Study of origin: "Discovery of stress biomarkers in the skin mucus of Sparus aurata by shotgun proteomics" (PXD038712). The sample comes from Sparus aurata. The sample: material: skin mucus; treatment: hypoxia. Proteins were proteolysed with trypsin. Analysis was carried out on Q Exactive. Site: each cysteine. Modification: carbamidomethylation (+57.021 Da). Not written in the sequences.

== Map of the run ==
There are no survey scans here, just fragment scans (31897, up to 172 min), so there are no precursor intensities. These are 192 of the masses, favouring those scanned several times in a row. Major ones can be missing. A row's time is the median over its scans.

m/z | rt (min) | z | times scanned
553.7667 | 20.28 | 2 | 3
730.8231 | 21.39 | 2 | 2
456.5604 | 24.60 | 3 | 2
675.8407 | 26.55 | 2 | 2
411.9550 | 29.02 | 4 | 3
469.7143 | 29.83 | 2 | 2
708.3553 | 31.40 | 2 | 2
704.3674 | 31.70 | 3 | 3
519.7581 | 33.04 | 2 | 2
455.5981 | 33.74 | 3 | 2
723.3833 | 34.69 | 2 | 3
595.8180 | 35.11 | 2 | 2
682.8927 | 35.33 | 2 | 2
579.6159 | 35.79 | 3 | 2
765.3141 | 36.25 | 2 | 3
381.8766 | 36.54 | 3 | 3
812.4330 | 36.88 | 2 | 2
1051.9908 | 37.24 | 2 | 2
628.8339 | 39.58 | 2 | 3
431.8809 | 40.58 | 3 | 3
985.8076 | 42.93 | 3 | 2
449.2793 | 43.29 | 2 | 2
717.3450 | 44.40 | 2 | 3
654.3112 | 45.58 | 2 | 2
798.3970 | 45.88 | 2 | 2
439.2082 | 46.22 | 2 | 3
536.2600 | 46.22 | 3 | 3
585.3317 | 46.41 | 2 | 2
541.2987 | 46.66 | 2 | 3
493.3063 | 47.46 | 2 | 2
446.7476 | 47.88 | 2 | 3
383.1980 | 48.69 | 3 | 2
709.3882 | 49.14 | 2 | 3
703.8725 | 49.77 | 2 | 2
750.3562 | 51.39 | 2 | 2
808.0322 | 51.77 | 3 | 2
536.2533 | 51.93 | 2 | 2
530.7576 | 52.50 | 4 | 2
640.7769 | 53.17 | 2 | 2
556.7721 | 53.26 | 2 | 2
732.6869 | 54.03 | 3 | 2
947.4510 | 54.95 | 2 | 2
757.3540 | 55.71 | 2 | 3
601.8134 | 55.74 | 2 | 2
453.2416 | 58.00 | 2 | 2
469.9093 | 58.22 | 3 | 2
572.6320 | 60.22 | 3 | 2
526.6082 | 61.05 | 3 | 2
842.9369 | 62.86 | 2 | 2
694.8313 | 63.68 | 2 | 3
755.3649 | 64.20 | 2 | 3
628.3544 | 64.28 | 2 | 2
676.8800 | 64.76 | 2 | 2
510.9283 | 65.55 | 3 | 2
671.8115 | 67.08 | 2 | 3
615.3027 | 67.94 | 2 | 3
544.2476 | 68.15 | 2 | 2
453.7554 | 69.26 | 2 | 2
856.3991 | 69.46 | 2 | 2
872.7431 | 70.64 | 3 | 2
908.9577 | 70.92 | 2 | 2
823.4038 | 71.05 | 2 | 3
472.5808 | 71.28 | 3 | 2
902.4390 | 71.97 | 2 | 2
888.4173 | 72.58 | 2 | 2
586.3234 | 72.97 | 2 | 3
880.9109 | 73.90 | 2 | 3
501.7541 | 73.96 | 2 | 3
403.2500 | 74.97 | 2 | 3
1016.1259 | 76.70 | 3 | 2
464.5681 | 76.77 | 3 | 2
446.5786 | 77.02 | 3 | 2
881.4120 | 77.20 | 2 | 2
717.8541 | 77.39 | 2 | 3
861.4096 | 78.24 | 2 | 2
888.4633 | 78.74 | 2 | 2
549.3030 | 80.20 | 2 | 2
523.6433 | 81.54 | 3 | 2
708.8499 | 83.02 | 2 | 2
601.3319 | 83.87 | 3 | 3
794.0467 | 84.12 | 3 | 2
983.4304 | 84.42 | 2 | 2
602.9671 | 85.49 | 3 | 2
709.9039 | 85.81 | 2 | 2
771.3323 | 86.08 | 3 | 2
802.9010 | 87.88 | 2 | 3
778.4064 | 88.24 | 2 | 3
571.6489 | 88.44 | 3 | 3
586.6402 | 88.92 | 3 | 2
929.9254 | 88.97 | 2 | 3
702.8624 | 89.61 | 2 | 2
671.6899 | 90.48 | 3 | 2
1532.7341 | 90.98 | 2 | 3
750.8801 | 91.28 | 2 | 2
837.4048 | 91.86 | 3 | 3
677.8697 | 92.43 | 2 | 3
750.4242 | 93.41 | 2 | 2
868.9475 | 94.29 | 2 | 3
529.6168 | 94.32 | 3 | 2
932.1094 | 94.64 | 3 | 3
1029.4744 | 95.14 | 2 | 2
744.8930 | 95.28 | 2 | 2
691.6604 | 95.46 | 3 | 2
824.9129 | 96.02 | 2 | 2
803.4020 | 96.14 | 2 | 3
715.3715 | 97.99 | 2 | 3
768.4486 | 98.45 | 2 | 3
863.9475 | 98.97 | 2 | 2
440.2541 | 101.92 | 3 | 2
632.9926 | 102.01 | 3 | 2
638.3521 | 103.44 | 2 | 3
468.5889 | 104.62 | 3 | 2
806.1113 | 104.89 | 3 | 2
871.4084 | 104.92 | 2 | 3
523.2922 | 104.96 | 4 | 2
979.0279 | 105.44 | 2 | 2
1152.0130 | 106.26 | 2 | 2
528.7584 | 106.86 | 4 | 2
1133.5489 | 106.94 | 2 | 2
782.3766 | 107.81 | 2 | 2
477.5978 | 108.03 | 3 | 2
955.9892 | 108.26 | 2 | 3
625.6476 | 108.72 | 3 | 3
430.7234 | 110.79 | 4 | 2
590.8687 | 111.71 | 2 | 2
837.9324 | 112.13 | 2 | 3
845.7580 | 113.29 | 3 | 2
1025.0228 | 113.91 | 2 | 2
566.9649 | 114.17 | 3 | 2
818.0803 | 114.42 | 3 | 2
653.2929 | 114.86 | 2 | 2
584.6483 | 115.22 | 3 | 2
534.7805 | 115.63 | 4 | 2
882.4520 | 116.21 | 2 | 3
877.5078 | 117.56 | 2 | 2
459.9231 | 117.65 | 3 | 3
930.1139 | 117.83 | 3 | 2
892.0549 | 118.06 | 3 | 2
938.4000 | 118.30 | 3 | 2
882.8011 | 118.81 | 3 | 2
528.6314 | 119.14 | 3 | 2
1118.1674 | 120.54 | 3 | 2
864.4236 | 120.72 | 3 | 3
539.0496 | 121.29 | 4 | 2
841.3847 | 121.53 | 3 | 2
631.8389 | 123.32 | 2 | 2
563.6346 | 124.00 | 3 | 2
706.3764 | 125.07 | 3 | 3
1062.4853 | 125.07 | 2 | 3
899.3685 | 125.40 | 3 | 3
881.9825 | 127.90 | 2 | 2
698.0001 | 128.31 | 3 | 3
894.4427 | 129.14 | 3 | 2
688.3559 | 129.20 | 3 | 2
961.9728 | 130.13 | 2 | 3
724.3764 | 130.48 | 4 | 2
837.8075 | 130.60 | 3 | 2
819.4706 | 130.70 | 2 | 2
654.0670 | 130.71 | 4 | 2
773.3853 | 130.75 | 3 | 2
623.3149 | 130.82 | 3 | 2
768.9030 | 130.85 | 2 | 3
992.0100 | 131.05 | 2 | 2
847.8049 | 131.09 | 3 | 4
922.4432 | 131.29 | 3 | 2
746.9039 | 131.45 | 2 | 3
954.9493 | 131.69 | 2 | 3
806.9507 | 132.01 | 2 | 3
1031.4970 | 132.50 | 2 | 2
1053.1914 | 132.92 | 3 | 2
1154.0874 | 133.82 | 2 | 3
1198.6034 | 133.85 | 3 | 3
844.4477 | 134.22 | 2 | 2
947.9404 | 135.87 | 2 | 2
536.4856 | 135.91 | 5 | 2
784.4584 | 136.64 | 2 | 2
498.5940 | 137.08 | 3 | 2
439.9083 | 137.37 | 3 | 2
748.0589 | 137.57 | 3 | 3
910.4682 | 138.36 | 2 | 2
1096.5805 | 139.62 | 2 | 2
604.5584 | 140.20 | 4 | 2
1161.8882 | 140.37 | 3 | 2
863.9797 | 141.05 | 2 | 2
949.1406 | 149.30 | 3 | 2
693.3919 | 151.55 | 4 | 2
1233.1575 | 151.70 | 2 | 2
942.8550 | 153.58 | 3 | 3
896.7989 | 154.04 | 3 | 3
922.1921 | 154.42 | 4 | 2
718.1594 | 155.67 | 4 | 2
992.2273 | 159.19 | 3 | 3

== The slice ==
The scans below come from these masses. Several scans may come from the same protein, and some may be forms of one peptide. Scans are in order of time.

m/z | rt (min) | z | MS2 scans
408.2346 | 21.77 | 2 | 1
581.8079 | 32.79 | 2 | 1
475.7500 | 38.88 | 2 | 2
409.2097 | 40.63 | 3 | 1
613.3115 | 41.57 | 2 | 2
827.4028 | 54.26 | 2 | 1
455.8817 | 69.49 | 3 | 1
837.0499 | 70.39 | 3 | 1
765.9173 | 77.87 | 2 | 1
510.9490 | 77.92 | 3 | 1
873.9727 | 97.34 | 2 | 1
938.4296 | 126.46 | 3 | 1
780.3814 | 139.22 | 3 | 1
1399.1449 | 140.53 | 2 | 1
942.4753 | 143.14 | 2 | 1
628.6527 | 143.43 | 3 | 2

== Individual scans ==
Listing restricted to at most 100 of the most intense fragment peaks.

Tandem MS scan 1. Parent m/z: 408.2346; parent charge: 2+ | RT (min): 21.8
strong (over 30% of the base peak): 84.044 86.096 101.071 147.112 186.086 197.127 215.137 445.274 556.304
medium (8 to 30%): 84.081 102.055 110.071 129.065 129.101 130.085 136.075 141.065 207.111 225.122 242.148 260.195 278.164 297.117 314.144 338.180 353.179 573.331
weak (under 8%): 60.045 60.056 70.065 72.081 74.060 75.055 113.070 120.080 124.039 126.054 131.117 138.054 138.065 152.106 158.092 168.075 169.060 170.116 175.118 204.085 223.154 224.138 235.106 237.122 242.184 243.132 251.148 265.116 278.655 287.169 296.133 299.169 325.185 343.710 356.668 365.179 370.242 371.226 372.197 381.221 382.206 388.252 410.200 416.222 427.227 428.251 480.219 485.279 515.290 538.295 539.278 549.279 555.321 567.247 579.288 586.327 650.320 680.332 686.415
Fragment matches: 84.044 imm. E-H2O, 84.081 imm. K-NH3, 86.096 imm. L/I, 101.071 imm. Q, 102.055 a1, 129.101 y1-H2O, 130.085 y1-NH3, 147.112 y1, 158.092 int(QG-CO), 186.086 int(QG), 215.137 a2, 225.122 b2-H2O, 242.148 int(LQ), 242.184 y2-H2O, 243.132 b2, 260.195 y2, 278.655 y5-NH3²⁺, 287.169 y5²⁺, 299.169 int(LQG), 314.144 int(QGQ), 343.710 y6²⁺, 353.179 b3-H2O, 370.242 y3-H2O, 371.226 y3-NH3, 388.252 y3, 410.200 b4-H2O, 427.227 int(LQGQ), 428.251 y4-NH3, 445.274 y4, 556.304 y5-NH3, 573.331 y5, 686.415 y6
ID: ELQGQIK
Confidence: secure
Lower-ranked matches: none found
From: Keratin 5 (LOC115584555, A0A671UA90) (or a close relative)

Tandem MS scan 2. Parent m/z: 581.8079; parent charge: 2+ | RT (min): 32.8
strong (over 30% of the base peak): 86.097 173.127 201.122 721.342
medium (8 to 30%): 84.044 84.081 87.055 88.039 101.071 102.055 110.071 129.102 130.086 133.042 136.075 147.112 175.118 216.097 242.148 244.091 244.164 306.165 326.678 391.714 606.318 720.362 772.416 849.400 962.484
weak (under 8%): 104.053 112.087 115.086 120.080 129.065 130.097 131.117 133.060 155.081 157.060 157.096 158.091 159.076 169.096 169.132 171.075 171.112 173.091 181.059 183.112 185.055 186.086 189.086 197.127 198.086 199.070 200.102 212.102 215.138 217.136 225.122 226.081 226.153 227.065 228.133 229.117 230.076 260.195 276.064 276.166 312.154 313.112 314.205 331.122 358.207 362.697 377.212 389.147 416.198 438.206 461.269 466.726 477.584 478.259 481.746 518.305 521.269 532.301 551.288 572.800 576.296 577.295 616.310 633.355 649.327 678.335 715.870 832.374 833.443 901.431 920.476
Fragment matches: 84.044 imm. Q-NH3, 86.097 imm. L/I, 88.039 imm. D, 101.071 imm. Q, 112.087 imm. R-NH3, 158.091 y1-NH3, 173.127 a2, 175.118 y1, 183.112 b2-H2O, 201.122 b2, 216.097 int(QD-CO), 242.148 int(LQ), 244.091 int(QD), 276.166 y2, 314.205 b3, 377.212 y3, 416.198 y7-H2O²⁺, 478.259 y4, 481.746 y8²⁺, 572.800 parent-H2O²⁺, 606.318 y5, 721.342 y6, 832.374 y7-NH3, 849.400 y7, 962.484 y8
ID: SLLQDQTTTR
Confidence: secure
Lower-ranked matches: none found
From: Keratin 5 (LOC115584555, A0A671UA90) (or a close relative)

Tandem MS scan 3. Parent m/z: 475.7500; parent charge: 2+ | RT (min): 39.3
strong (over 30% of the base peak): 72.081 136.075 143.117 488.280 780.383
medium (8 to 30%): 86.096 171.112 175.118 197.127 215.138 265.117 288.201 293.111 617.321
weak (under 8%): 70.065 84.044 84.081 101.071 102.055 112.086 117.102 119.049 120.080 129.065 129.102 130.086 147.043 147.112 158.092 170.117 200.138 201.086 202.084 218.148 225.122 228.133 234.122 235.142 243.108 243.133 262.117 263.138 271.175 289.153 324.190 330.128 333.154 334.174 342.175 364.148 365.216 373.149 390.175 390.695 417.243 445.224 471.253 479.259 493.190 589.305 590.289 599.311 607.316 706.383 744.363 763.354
Fragment matches: 72.081 imm. V, 84.044 imm. E-H2O, 86.096 imm. L/I, 102.055 imm. E, 112.086 imm. R-NH3, 136.075 imm. Y, 143.117 a2, 158.092 y1-NH3, 171.112 b2, 175.118 y1, 201.086 int(EA), 215.138 int(EL-CO), 225.122 int(EL-H2O), 235.142 int(VY-CO), 243.133 int(EL), 263.138 int(VY), 265.117 int(YE-CO), 271.175 y2-NH3, 288.201 y2, 293.111 int(YE), 330.128 int(EAE), 334.174 b3, 364.148 int(YEA), 390.695 y6²⁺, 417.243 y3, 471.253 y4-NH3, 488.280 y4, 493.190 int(YEAE), 599.311 y5-H2O, 617.321 y5, 763.354 y6-NH3, 780.383 y6
ID: AVYEAELR
Confidence: secure
Lower-ranked matches: none found
From: Keratin 5 (LOC115584555, A0A671UA90) (or a close relative)

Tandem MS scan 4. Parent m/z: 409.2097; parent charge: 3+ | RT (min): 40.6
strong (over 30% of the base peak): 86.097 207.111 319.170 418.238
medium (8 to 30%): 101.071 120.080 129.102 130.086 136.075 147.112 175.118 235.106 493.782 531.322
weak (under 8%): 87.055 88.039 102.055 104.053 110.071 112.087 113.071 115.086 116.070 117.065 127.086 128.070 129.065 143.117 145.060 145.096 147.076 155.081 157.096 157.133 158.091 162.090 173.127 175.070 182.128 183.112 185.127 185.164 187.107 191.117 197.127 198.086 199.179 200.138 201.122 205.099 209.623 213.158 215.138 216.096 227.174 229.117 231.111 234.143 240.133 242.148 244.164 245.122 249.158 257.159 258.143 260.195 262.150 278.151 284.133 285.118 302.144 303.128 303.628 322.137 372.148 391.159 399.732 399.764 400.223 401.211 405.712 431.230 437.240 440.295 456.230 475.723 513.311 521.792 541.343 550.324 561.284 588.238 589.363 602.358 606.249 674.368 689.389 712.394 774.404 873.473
Fragment matches: 86.097 imm. L/I, 101.071 imm. Q, 112.087 imm. R-NH3, 117.065 int(GS-CO), 120.080 imm. F, 129.102 int(VG-CO), 145.060 int(GS), 147.076 int(SS-CO), 157.096 int(VG), 157.133 int(AI-CO), 158.091 y1-NH3, 175.070 int(SS), 175.118 y1, 185.127 int(AI), 185.164 int(IV-CO), 198.086 int(SQ-H2O), 207.111 a2, 209.623 y4²⁺, 213.158 int(IV), 216.096 int(SQ), 235.106 b2, 245.122 y2-NH3, 257.159 y5-H2O²⁺, 262.150 y2, 285.118 int(SSQ-H2O), 302.144 y3-NH3, 303.128 int(SSQ), 319.170 y3, 322.137 b3, 391.159 b4-H2O, 400.223 y4-H2O, 401.211 y4-NH3, 418.238 y4, 513.311 y5-H2O, 531.322 y5, 561.284 y11-NH3²⁺, 602.358 y6, 606.249 b6-H2O, 689.389 y7
ID: SFSSQSAIVGSR
Confidence: secure
Lower-ranked matches: none found
From: Keratin 5 (LOC115584555, A0A671UA90) (or a close relative)

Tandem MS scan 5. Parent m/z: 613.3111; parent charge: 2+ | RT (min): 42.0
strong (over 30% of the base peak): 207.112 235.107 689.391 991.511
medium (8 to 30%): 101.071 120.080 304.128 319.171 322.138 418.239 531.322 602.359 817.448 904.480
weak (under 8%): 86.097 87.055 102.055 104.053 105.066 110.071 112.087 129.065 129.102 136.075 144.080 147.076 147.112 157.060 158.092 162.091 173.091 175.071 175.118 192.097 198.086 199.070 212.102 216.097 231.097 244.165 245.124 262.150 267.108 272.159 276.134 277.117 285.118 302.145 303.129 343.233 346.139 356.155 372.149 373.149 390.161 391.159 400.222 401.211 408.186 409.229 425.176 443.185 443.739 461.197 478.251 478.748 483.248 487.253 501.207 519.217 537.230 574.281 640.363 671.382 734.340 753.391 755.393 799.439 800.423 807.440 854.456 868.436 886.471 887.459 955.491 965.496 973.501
Same neutral mass as scan 4, at another charge. Recurring here: scan 4's b3, y1, y2, y3, y4, y5, y6 and y7.
Fragment matches: 86.097 imm. L/I, 101.071 imm. Q, 112.087 imm. R-NH3, 120.080 imm. F, 147.076 int(SS-CO), 157.060 int(SS-H2O), 158.092 y1-NH3, 175.071 int(SS), 175.118 y1, 198.086 int(SQ-H2O), 207.112 a2, 216.097 int(SQ), 235.107 b2, 245.124 y2-NH3, 262.150 y2, 272.159 int(SAI), 285.118 int(SSQ-H2O), 302.145 y3-NH3, 303.129 int(SSQ), 304.128 b3-H2O, 319.171 y3, 322.138 b3, 390.161 int(SSQS), 391.159 b4-H2O, 401.211 y4-NH3, 409.229 y8²⁺, 418.239 y4, 443.739 y9-H2O²⁺, 487.253 y10-H2O²⁺, 519.217 b5-H2O, 531.322 y5, 537.230 b5, 602.359 y6, 671.382 y7-H2O, 689.391 y7, 799.439 y8-H2O, 800.423 y8-NH3, 817.448 y8, 886.471 y9-H2O, 887.459 y9-NH3, 904.480 y9, 973.501 y10-H2O, 991.511 y10
ID: SFSSQSAIVGSR
Confidence: secure
Lower-ranked matches: none found
From: Keratin 5 (LOC115584555, A0A671UA90) (or a close relative)

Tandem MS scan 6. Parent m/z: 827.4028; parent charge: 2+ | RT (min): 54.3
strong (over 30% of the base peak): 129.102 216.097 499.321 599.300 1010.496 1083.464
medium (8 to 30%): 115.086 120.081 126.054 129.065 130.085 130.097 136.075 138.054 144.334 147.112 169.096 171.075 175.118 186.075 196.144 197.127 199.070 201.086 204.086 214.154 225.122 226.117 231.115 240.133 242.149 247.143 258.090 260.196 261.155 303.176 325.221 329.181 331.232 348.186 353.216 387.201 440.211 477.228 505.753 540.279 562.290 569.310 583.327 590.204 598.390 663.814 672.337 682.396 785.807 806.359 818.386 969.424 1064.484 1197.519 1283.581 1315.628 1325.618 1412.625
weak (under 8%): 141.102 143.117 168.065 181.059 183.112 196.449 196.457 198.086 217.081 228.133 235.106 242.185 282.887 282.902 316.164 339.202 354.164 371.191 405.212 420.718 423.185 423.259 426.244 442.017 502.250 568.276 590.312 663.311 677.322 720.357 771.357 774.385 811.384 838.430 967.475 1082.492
Fragment matches: 120.081 imm. F, 129.102 y1-H2O, 130.085 y1-NH3, 147.112 y1, 198.086 b2-H2O, 199.070 b2-NH3, 216.097 b2, 261.155 y2, 329.181 b3, 348.186 y3, 477.228 y4, 590.312 y5, 663.311 y11²⁺, 663.814 y11²⁺ 13C, 720.357 y6-NH3, 818.386 parent-H2O²⁺, 838.430 y7, 967.475 y8, 1064.484 b9, 1082.492 y9, 1197.519 y10, 1325.618 y11
ID: TNLKDDETFIESNK
Confidence: secure
Lower-ranked matches: none found
From: Hephaestin (CP, A0A671YT73)

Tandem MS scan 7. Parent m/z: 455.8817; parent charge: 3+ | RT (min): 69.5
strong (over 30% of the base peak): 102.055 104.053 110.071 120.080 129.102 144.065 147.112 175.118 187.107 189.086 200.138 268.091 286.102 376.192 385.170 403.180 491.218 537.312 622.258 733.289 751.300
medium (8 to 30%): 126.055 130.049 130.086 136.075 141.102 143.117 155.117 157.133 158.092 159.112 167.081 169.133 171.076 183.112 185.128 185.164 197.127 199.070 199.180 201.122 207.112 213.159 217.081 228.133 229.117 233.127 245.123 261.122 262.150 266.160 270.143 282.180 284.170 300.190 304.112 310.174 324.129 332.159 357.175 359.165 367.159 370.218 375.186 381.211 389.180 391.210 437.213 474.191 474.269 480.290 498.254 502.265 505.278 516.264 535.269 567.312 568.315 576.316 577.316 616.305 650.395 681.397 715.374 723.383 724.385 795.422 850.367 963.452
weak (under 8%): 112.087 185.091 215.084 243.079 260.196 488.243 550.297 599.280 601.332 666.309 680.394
Fragment matches: 102.055 imm. E, 104.053 imm. M, 112.087 imm. R-NH3, 158.092 y1-NH3, 159.112 int(SV-CO), 175.118 y1, 185.164 int(VI-CO), 187.107 int(SV), 189.086 a2, 199.070 b2-H2O, 201.122 int(VE-CO), 213.159 int(VI), 217.081 b2, 229.117 int(VE), 245.123 y2-NH3, 262.150 y2, 282.180 int(SVI-H2O), 286.102 b3-H2O, 300.190 int(SVI), 304.112 b3, 359.165 y3-NH3, 375.186 a4, 376.192 y3, 385.170 b4-H2O, 403.180 b4, 474.191 y4-NH3, 491.218 y4, 498.254 b5-H2O, 516.264 b5, 622.258 y5, 733.289 y6-H2O, 751.300 y6, 850.367 y7, 963.452 y8
ID: DTSVIVEMDNSR
Confidence: secure
Lower-ranked matches: none found
From: Keratin 5 (LOC115584555, A0A671UA90) (or a close relative)

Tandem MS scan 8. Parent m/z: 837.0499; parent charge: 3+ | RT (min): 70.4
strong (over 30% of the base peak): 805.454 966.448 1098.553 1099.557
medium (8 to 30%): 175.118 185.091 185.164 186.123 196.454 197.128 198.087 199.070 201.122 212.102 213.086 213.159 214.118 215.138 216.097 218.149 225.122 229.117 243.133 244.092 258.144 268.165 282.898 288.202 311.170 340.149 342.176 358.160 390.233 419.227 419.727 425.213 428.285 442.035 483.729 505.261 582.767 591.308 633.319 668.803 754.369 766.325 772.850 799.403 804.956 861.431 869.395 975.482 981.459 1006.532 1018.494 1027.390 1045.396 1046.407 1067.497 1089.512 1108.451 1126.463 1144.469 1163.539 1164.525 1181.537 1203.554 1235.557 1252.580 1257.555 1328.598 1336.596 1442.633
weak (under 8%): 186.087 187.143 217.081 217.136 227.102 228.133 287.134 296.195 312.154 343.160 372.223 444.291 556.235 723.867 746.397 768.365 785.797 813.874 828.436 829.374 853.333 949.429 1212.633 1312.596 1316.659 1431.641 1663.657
Fragment matches: 175.118 y1, 213.086 b2-H2O, 287.134 int(ANT), 288.202 y2, 483.729 y8²⁺, 591.308 y5, 723.867 y13-H2O²⁺, 754.369 y6, 853.333 b8-H2O, 869.395 y7, 949.429 y8-NH3, 966.448 y8, 1027.390 b10-H2O, 1045.396 b10, 1046.407 b10 13C, 1067.497 y9, 1126.463 b11-H2O, 1144.469 b11, 1181.537 y10, 1235.557 y11-NH3, 1252.580 y11, 1257.555 b12, 1328.598 b13, 1442.633 b14
ID: ETESATHDSSVLANTPDYSSEIR
Confidence: secure
Lower-ranked matches: none found
From: Serine/arginine-rich splicing factor 3-like (LOC115582826, A0A671XJF3)

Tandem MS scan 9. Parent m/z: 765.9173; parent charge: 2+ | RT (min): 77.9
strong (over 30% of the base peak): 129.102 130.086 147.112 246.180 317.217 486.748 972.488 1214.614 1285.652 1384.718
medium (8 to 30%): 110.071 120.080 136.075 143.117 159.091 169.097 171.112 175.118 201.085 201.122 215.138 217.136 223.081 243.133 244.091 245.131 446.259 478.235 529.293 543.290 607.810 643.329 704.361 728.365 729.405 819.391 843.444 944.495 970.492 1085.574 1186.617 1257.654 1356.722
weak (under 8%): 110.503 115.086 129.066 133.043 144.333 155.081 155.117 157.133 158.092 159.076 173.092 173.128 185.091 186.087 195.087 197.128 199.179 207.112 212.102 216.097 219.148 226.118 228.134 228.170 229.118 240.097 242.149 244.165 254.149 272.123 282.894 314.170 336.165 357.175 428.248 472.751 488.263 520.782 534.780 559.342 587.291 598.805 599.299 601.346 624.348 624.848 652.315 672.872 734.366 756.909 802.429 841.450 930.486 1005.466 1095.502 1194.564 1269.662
Fragment matches: 129.102 y1-H2O, 130.086 y1-NH3, 143.117 int(AV-CO), 147.112 y1, 171.112 int(AV), 173.092 int(EA-CO), 173.128 int(IS-CO), 201.085 int(EA), 201.122 int(IS), 215.138 int(EI-CO), 216.097 int(NE-CO), 217.136 a2, 228.170 y2-H2O, 242.149 int(LQ), 243.133 int(EI), 244.091 int(NE), 245.131 b2, 246.180 y2, 314.170 int(IEA), 317.217 y3, 357.175 int(NEI), 428.248 y4-H2O, 446.259 y4, 478.235 b8-NH3²⁺, 486.748 b8²⁺, 488.263 b4, 534.780 b9-NH3²⁺, 543.290 b9²⁺, 559.342 y5, 598.805 b10-H2O²⁺, 599.299 b10-NH3²⁺, 601.346 b5, 607.810 b10²⁺, 643.329 b11²⁺, 729.405 b6, 756.909 parent-H2O²⁺, 802.429 y7, 843.444 b7, 930.486 y8, 944.495 a8, 972.488 b8, 1085.574 b9, 1186.617 a10, 1214.614 b10, 1257.654 a11, 1269.662 y11-NH3, 1285.652 b11, 1356.722 a12, 1384.718 b12
ID: MISRLQNEIEAVK
Confidence: secure
Lower-ranked matches: none found
From: Keratin 5 (LOC115584555, A0A671UA90) (or a close relative)

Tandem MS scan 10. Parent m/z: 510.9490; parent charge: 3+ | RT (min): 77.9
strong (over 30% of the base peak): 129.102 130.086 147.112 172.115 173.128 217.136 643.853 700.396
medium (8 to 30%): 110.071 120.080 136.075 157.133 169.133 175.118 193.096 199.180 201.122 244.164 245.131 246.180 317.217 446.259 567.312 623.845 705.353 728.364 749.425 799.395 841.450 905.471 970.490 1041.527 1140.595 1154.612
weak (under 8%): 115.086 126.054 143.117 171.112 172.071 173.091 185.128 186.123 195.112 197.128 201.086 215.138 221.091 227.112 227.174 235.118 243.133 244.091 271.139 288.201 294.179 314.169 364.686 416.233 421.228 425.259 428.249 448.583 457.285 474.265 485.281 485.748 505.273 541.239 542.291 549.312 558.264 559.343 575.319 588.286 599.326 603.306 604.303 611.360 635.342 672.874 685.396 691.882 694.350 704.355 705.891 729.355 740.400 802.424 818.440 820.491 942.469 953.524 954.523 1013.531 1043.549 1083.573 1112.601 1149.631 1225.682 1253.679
The same neutral mass as scan 9, at another charge and at about the same time. Recurring here: scan 9's b2, y1, y2, y3, y4, y5 and y7.
Fragment matches: 129.102 y1-H2O, 130.086 y1-NH3, 147.112 y1, 217.136 a2, 245.131 b2, 246.180 y2, 314.169 int(IEA), 317.217 y3, 428.249 y4-H2O, 446.259 y4, 485.281 int(SRLQ), 505.273 parent-NH3³⁺, 559.343 y5, 635.342 y11-NH3²⁺, 643.853 y11²⁺, 691.882 y12-NH3²⁺, 700.396 y12²⁺, 802.424 y7
ID: MISRLQNEIEAVK
Confidence: secure
Lower-ranked matches: none found
From: Keratin 5 (LOC115584555, A0A671UA90) (or a close relative)

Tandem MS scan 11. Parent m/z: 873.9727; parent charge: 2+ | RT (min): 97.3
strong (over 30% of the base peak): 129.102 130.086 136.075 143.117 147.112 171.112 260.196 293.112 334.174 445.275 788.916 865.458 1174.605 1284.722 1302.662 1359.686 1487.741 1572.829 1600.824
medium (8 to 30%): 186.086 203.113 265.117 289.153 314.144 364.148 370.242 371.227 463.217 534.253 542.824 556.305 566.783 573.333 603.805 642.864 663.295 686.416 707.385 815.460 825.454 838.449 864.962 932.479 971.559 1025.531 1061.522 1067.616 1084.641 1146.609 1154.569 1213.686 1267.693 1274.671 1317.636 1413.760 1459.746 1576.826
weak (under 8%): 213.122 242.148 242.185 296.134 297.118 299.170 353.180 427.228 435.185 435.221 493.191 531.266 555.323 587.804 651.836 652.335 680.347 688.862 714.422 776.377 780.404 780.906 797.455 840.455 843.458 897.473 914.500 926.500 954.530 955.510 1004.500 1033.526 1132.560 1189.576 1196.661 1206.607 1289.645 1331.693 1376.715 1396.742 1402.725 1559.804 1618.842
Against scan 3, the neutral mass is about 796.45 Da heavier. Recurring here: scan 3's b2 and b3. Moved by the same mass: that scan's y1 to 971.559 (y8 here), y2 to 1084.641 (y9 here), y3 to 1213.686 (y10 here), y4 to 1284.722 (y11 here), y5 to 1413.760 (y12 here).
Fragment matches: 129.102 y1-H2O, 130.086 y1-NH3, 136.075 imm. Y, 143.117 a2, 147.112 y1, 171.112 b2, 186.086 int(QG), 242.148 int(LQ), 242.185 y2-H2O, 260.196 y2, 265.117 int(YE-CO), 293.112 int(YE), 299.170 int(LQG), 314.144 int(QGQ), 334.174 b3, 364.148 int(YEA), 370.242 y3-H2O, 371.227 y3-NH3, 427.228 int(LQGQ), 435.221 a4, 445.275 y4, 463.217 b4, 493.191 int(YEAE), 531.266 b9²⁺, 534.253 b5, 542.824 y9²⁺, 556.305 y5-NH3, 573.333 y5, 587.804 b10²⁺, 642.864 y11²⁺, 651.836 b11²⁺, 652.335 b11²⁺ 13C, 663.295 b6, 680.347 b12²⁺, 686.416 y6, 707.385 y12²⁺, 776.377 b7, 780.404 y13-NH3²⁺, 780.906 y13-NH3²⁺ 13C, 788.916 y13²⁺, 797.455 y7-H2O, 815.460 y7, 838.449 y14²⁺, 864.962 parent-H2O²⁺, 865.458 parent-NH3²⁺, 932.479 b8, 954.530 y8-NH3, 971.559 y8, 1033.526 a9, 1061.522 b9, 1067.616 y9-NH3, 1084.641 y9, 1146.609 a10, 1174.605 b10, 1196.661 y10-NH3, 1213.686 y10, 1267.693 y11-NH3, 1274.671 a11, 1284.722 y11, 1302.662 b11, 1331.693 a12, 1359.686 b12, 1396.742 y12-NH3, 1413.760 y12, 1459.746 a13, 1487.741 b13, 1559.804 y13-NH3, 1572.829 a14, 1576.826 y13, 1600.824 b14
ID: AVYEAELRELQGQIK
Confidence: secure
Lower-ranked matches: none found
From: Keratin 5 (LOC115584555, A0A671UA90) (or a close relative)

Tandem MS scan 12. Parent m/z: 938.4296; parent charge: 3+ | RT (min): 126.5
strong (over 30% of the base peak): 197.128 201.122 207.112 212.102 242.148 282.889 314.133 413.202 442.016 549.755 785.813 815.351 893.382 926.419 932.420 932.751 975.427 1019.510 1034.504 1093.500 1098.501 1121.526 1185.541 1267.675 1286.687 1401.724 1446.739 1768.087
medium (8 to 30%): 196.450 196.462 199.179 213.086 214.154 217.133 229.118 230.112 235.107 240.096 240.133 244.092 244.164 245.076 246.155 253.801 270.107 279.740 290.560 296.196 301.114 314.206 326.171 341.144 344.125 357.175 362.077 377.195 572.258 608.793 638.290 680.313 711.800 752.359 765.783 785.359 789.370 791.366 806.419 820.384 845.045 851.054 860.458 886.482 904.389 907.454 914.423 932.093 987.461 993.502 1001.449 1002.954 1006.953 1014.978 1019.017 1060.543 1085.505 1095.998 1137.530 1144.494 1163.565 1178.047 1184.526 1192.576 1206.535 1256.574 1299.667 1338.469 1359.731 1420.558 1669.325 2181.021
Fragment matches: 207.112 a2, 235.107 b2, 246.155 y2, 377.195 y3, 549.755 y10²⁺, 815.351 y7, 907.454 b9, 914.423 y8, 932.093 parent-H2O³⁺, 932.420 parent-NH3³⁺, 932.751 parent-NH3³⁺ 13C, 1001.449 y9, 1002.954 y19²⁺, 1034.504 y10-CH4SO, 1098.501 y10, 1185.541 y11, 1192.576 y12-CH4SO, 1256.574 y12
ID: SFSSQSAIVGSRMSMASPSVGSM[Oxidation]FMAR as its M+1 isotope
Confidence: uncertain
Lower-ranked matches: SFSSQ[Deamidated]SAIVGSRMSMASPSVGSM[Oxidation]FMAR [uncertain]
A deamidated peptide is hard to tell from a heavier isotope of the unmodified one.
From: Keratin 5 (LOC115584555, A0A671UA90) (or a close relative)

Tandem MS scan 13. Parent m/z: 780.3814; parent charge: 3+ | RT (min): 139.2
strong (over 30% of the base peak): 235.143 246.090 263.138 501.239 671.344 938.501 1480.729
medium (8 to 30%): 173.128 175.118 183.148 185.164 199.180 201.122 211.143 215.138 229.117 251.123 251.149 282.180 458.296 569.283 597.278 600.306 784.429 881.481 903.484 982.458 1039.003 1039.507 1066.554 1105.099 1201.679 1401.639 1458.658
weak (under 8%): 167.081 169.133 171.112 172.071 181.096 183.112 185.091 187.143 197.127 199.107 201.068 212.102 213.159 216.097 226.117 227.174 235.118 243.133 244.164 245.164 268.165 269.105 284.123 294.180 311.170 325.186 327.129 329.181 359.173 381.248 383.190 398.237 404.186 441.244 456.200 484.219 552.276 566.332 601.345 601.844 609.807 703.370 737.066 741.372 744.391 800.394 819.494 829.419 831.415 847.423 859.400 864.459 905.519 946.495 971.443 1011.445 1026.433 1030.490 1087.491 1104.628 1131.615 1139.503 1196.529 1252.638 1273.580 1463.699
Fragment matches: 169.133 int(VP-CO), 171.112 int(AV), 173.128 int(LS-CO), 175.118 y1, 183.112 int(LS-H2O), 183.148 int(PL-CO), 185.164 int(VL-CO), 197.127 int(VP), 201.122 int(LS), 211.143 int(PL), 212.102 int(PGG), 213.159 int(VL), 216.097 int(SQ), 235.118 int(HP), 235.143 a2, 251.123 y5²⁺, 263.138 b2, 268.165 int(GPL), 269.105 int(MH), 282.180 int(PLA), 311.170 int(VPGG), 325.186 int(AVPG), 327.129 int(PGGD), 329.181 int(LSQ), 381.248 int(PLAV), 404.186 y4, 441.244 y9²⁺, 501.239 y5, 600.306 y6, 671.344 y7, 784.429 y8, 800.394 y15-H2O²⁺, 864.459 y9-NH3, 881.481 y9, 938.501 y10, 982.458 y18²⁺, 1030.490 y19-NH3²⁺, 1039.003 y19²⁺, 1039.507 y19²⁺ 13C, 1066.554 y11, 1087.491 b9, 1252.638 y12, 1273.580 b10, 1401.639 b11, 1458.658 b12, 1463.699 y14-NH3, 1480.729 y14
ID: YVLSQMHPMWQGPLAVPGGDR
Confidence: probable
Lower-ranked matches: none found
From: Carbonic anhydrase (CA5B, A0A671UV44)
Looks chimeric with: MNLPGEVTFLPLTK [z=2] - 246.090 b2, 359.173 b3, 458.296 y4, 819.494 y7, 1104.628 y10, 1201.679 y11

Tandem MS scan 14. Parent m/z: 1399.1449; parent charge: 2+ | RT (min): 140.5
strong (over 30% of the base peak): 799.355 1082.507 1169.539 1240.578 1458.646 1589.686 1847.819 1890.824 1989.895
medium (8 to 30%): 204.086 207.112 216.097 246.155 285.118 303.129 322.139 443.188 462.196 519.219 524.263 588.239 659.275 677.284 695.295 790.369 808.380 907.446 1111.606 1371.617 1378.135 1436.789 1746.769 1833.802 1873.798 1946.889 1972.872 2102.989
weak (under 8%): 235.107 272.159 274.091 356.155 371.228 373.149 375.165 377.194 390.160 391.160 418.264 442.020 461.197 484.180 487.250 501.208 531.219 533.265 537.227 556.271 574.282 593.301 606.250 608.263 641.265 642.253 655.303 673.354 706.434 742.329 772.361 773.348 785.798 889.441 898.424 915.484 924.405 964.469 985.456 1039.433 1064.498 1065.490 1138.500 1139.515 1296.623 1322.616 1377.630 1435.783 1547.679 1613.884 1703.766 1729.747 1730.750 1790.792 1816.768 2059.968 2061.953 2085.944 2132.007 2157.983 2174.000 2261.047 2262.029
Relative to scan 5, the neutral mass is about 1571.67 Da heavier. Shared peaks include scan 5's b2, b3 and b5. Shifted by that mass: that scan's y1 to 1746.769 (y16 here), y2 to 1833.802 (y17 here), y3 to 1890.824 (y18 here), y4 to 1989.895 (y19 here), y5 to 2102.989 (y20 here).
Fragment matches: 207.112 a2, 216.097 int(SQ), 235.107 b2, 246.155 y2, 272.159 int(SAI), 285.118 int(SSQ-H2O), 303.129 int(SSQ), 322.139 b3, 371.228 int(SAIV), 375.165 int(VGSM), 377.194 y3, 390.160 int(SSQS), 391.160 b4-H2O, 519.219 b5-H2O, 524.263 y4, 537.227 b5, 606.250 b6-H2O, 655.303 y5, 677.284 b7-H2O, 695.295 b7, 742.329 y6, 790.369 b8-H2O, 799.355 y7, 808.380 b8, 889.441 b9-H2O, 898.424 y8, 907.446 b9, 964.469 b10, 985.456 y9, 1064.498 y10-H2O, 1065.490 y10-NH3, 1082.507 y10, 1169.539 y11, 1240.578 y12, 1371.617 y13, 1458.646 y14, 1589.686 y15, 1729.747 y16-NH3, 1730.750 y16-NH3 13C, 1746.769 y16, 1816.768 y17-NH3, 1833.802 y17, 1873.798 y18-NH3, 1890.824 y18, 1972.872 y19-NH3, 1989.895 y19, 2085.944 y20-NH3, 2102.989 y20, 2174.000 y21, 2261.047 y22
ID: SFSSQSAIVGSR[Deamidated]MSMASPSVGSMFMAR
Confidence: probable
Lower-ranked matches: none found
From: Keratin 5 (LOC115584555, A0A671UA90) (or a close relative)

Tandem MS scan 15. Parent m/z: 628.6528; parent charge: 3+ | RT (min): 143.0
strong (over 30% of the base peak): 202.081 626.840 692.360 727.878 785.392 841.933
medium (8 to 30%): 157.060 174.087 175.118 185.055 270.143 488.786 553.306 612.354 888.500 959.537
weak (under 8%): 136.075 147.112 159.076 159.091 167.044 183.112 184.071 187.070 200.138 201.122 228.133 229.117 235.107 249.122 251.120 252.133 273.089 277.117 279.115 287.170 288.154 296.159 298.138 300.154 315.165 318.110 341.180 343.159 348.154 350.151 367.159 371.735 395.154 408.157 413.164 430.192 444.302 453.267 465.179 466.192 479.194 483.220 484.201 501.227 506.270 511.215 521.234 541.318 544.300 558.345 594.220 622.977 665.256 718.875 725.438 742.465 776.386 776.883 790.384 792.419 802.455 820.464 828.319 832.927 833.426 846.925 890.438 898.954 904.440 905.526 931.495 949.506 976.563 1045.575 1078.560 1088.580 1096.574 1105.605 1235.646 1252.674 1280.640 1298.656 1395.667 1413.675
Fragment matches: 136.075 imm. Y, 159.076 int(DA-CO), 174.087 a2, 175.118 y1, 184.071 b2-H2O, 185.055 b2-NH3, 187.070 int(DA), 200.138 int(NI-CO), 201.122 int(ID-CO), 202.081 b2, 228.133 int(NI), 229.117 int(ID), 235.107 int(AY), 249.122 int(FE-CO), 251.120 int(MF-CO), 277.117 int(FE), 279.115 int(MF), 287.170 a3, 298.138 b3-NH3, 300.154 int(IDA), 315.165 b3, 318.110 int(DAM), 343.159 int(NID), 348.154 int(FEA), 350.151 int(AMF), 371.735 y6²⁺, 408.157 int(MFE), 413.164 b4-NH3, 430.192 b4, 444.302 y3, 453.267 y7²⁺, 465.179 int(DAMF), 479.194 int(AMFE), 483.220 b5-H2O, 484.201 b5-NH3, 488.786 y8²⁺, 501.227 b5, 511.215 int(FEAY), 541.318 y4-NH3, 544.300 y9-H2O²⁺, 553.306 y9²⁺, 558.345 y4, 612.354 y5-NH3, 622.977 parent-NH3³⁺, 626.840 y10²⁺, 692.360 y11²⁺, 718.875 y12-H2O²⁺, 725.438 y6-NH3, 727.878 y12²⁺, 742.465 y6, 776.386 y13-H2O²⁺, 776.883 y13-NH3²⁺, 785.392 y13²⁺, 832.927 y14-H2O²⁺, 833.426 y14-NH3²⁺, 841.933 y14²⁺, 888.500 y7-NH3, 890.438 y15-NH3²⁺, 898.954 y15²⁺, 905.526 y7, 959.537 y8-NH3, 976.563 y8, 1088.580 y9-NH3, 1105.605 y9, 1235.646 y10-NH3, 1252.674 y10
ID: SNIDAMFEAYIANLRR
Confidence: secure
Lower-ranked matches: none found
From: Keratin 5 (LOC115584555, A0A671UA90) (or a close relative)

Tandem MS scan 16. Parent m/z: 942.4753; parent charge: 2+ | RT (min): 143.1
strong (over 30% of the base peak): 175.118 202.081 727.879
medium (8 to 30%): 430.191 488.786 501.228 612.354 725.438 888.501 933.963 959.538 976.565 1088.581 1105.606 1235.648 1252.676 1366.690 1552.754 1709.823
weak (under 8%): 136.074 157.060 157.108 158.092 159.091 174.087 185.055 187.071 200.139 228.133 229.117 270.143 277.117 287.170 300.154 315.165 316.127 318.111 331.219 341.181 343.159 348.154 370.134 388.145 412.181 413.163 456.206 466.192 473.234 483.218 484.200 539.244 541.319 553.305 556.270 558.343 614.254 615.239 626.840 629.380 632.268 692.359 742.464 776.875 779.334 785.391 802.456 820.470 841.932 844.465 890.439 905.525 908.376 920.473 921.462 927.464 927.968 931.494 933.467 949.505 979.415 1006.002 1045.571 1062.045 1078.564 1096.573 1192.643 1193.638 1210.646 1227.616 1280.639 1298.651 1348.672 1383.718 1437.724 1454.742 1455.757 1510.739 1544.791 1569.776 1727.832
Same neutral mass as scan 15, in a different charge state and at about the same time. The peaks in common include that scan's y9, y9²⁺, y10, y10²⁺, y11²⁺, y12²⁺, y13²⁺ and y14²⁺.
Fragment matches: 136.074 imm. Y, 157.108 y1-H2O, 158.092 y1-NH3, 174.087 a2, 175.118 y1, 185.055 b2-NH3, 187.071 int(DA), 200.139 int(NI-CO), 202.081 b2, 228.133 int(NI), 229.117 int(ID), 277.117 int(FE), 287.170 a3, 300.154 int(IDA), 315.165 b3, 318.111 int(DAM), 331.219 y2, 343.159 int(NID), 348.154 int(FEA), 412.181 b4-H2O, 413.163 b4-NH3, 430.191 b4, 473.234 a5, 483.218 b5-H2O, 484.200 b5-NH3, 488.786 y8²⁺, 501.228 b5, 541.319 y4-NH3, 553.305 y9²⁺, 558.343 y4, 612.354 y5-NH3, 614.254 b6-H2O, 615.239 b6-NH3, 626.840 y10²⁺, 629.380 y5, 632.268 b6, 692.359 y11²⁺, 725.438 y6-NH3, 727.879 y12²⁺, 742.464 y6, 776.875 y13-NH3²⁺, 779.334 b7, 785.391 y13²⁺, 841.932 y14²⁺, 888.501 y7-NH3, 890.439 y15-NH3²⁺, 905.525 y7, 908.376 b8, 933.467 parent-H2O²⁺, 933.963 parent-NH3²⁺, 959.538 y8-NH3, 976.565 y8, 979.415 b9, 1088.581 y9-NH3, 1105.606 y9, 1235.648 y10-NH3, 1252.676 y10, 1366.690 y11-NH3, 1383.718 y11, 1437.724 y12-NH3, 1454.742 y12, 1455.757 y12 13C, 1552.754 y13-NH3, 1569.776 y13, 1709.823 b15
ID: SNIDAMFEAYIANLRR
Confidence: secure
Lower-ranked matches: none found
From: Keratin 5 (LOC115584555, A0A671UA90) (or a close relative)

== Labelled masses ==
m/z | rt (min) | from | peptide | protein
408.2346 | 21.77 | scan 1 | ELQGQIK | Keratin 5 (A0A671UA90) (or a close relative)
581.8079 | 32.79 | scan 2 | SLLQDQTTTR | Keratin 5 (A0A671UA90) (or a close relative)
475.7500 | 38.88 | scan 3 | AVYEAELR | Keratin 5 (A0A671UA90) (or a close relative)
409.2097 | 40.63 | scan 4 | SFSSQSAIVGSR | Keratin 5 (A0A671UA90) (or a close relative)
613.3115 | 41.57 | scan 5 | SFSSQSAIVGSR | Keratin 5 (A0A671UA90) (or a close relative)
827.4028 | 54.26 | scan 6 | TNLKDDETFIESNK | Hephaestin (A0A671YT73)
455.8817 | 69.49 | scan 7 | DTSVIVEMDNSR | Keratin 5 (A0A671UA90) (or a close relative)
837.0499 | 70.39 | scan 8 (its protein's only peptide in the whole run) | ETESATHDSSVLANTPDYSSEIR | Serine/arginine-rich splicing factor 3-like (A0A671XJF3) (rests on one peptide)
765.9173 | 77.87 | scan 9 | MISRLQNEIEAVK | Keratin 5 (A0A671UA90) (or a close relative)
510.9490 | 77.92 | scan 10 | MISRLQNEIEAVK | Keratin 5 (A0A671UA90) (or a close relative)
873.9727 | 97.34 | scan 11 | AVYEAELRELQGQIK | Keratin 5 (A0A671UA90) (or a close relative)
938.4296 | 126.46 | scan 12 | SFSSQSAIVGSRMSMASPSVGSM[Oxidation]FMAR as its M+1 isotope (uncertain) | Keratin 5 (A0A671UA90) (or a close relative)
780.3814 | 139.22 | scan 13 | YVLSQMHPMWQGPLAVPGGDR | CA5B
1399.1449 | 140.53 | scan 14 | SFSSQSAIVGSR[Deamidated]MSMASPSVGSMFMAR | Keratin 5 (A0A671UA90) (or a close relative)
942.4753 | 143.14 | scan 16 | SNIDAMFEAYIANLRR | Keratin 5 (A0A671UA90) (or a close relative)
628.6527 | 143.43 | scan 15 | SNIDAMFEAYIANLRR | Keratin 5 (A0A671UA90) (or a close relative)

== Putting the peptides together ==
- Scans 1, 2, 3, 4, 5, 7, 9, 10, 11, 12, 14, 15 and 16: 9 peptides of Keratin 5 (LOC115584555, A0A671UA90). These scans cover residues 46-72, 191-216, 293-319 and 380-392 of its 561 residues.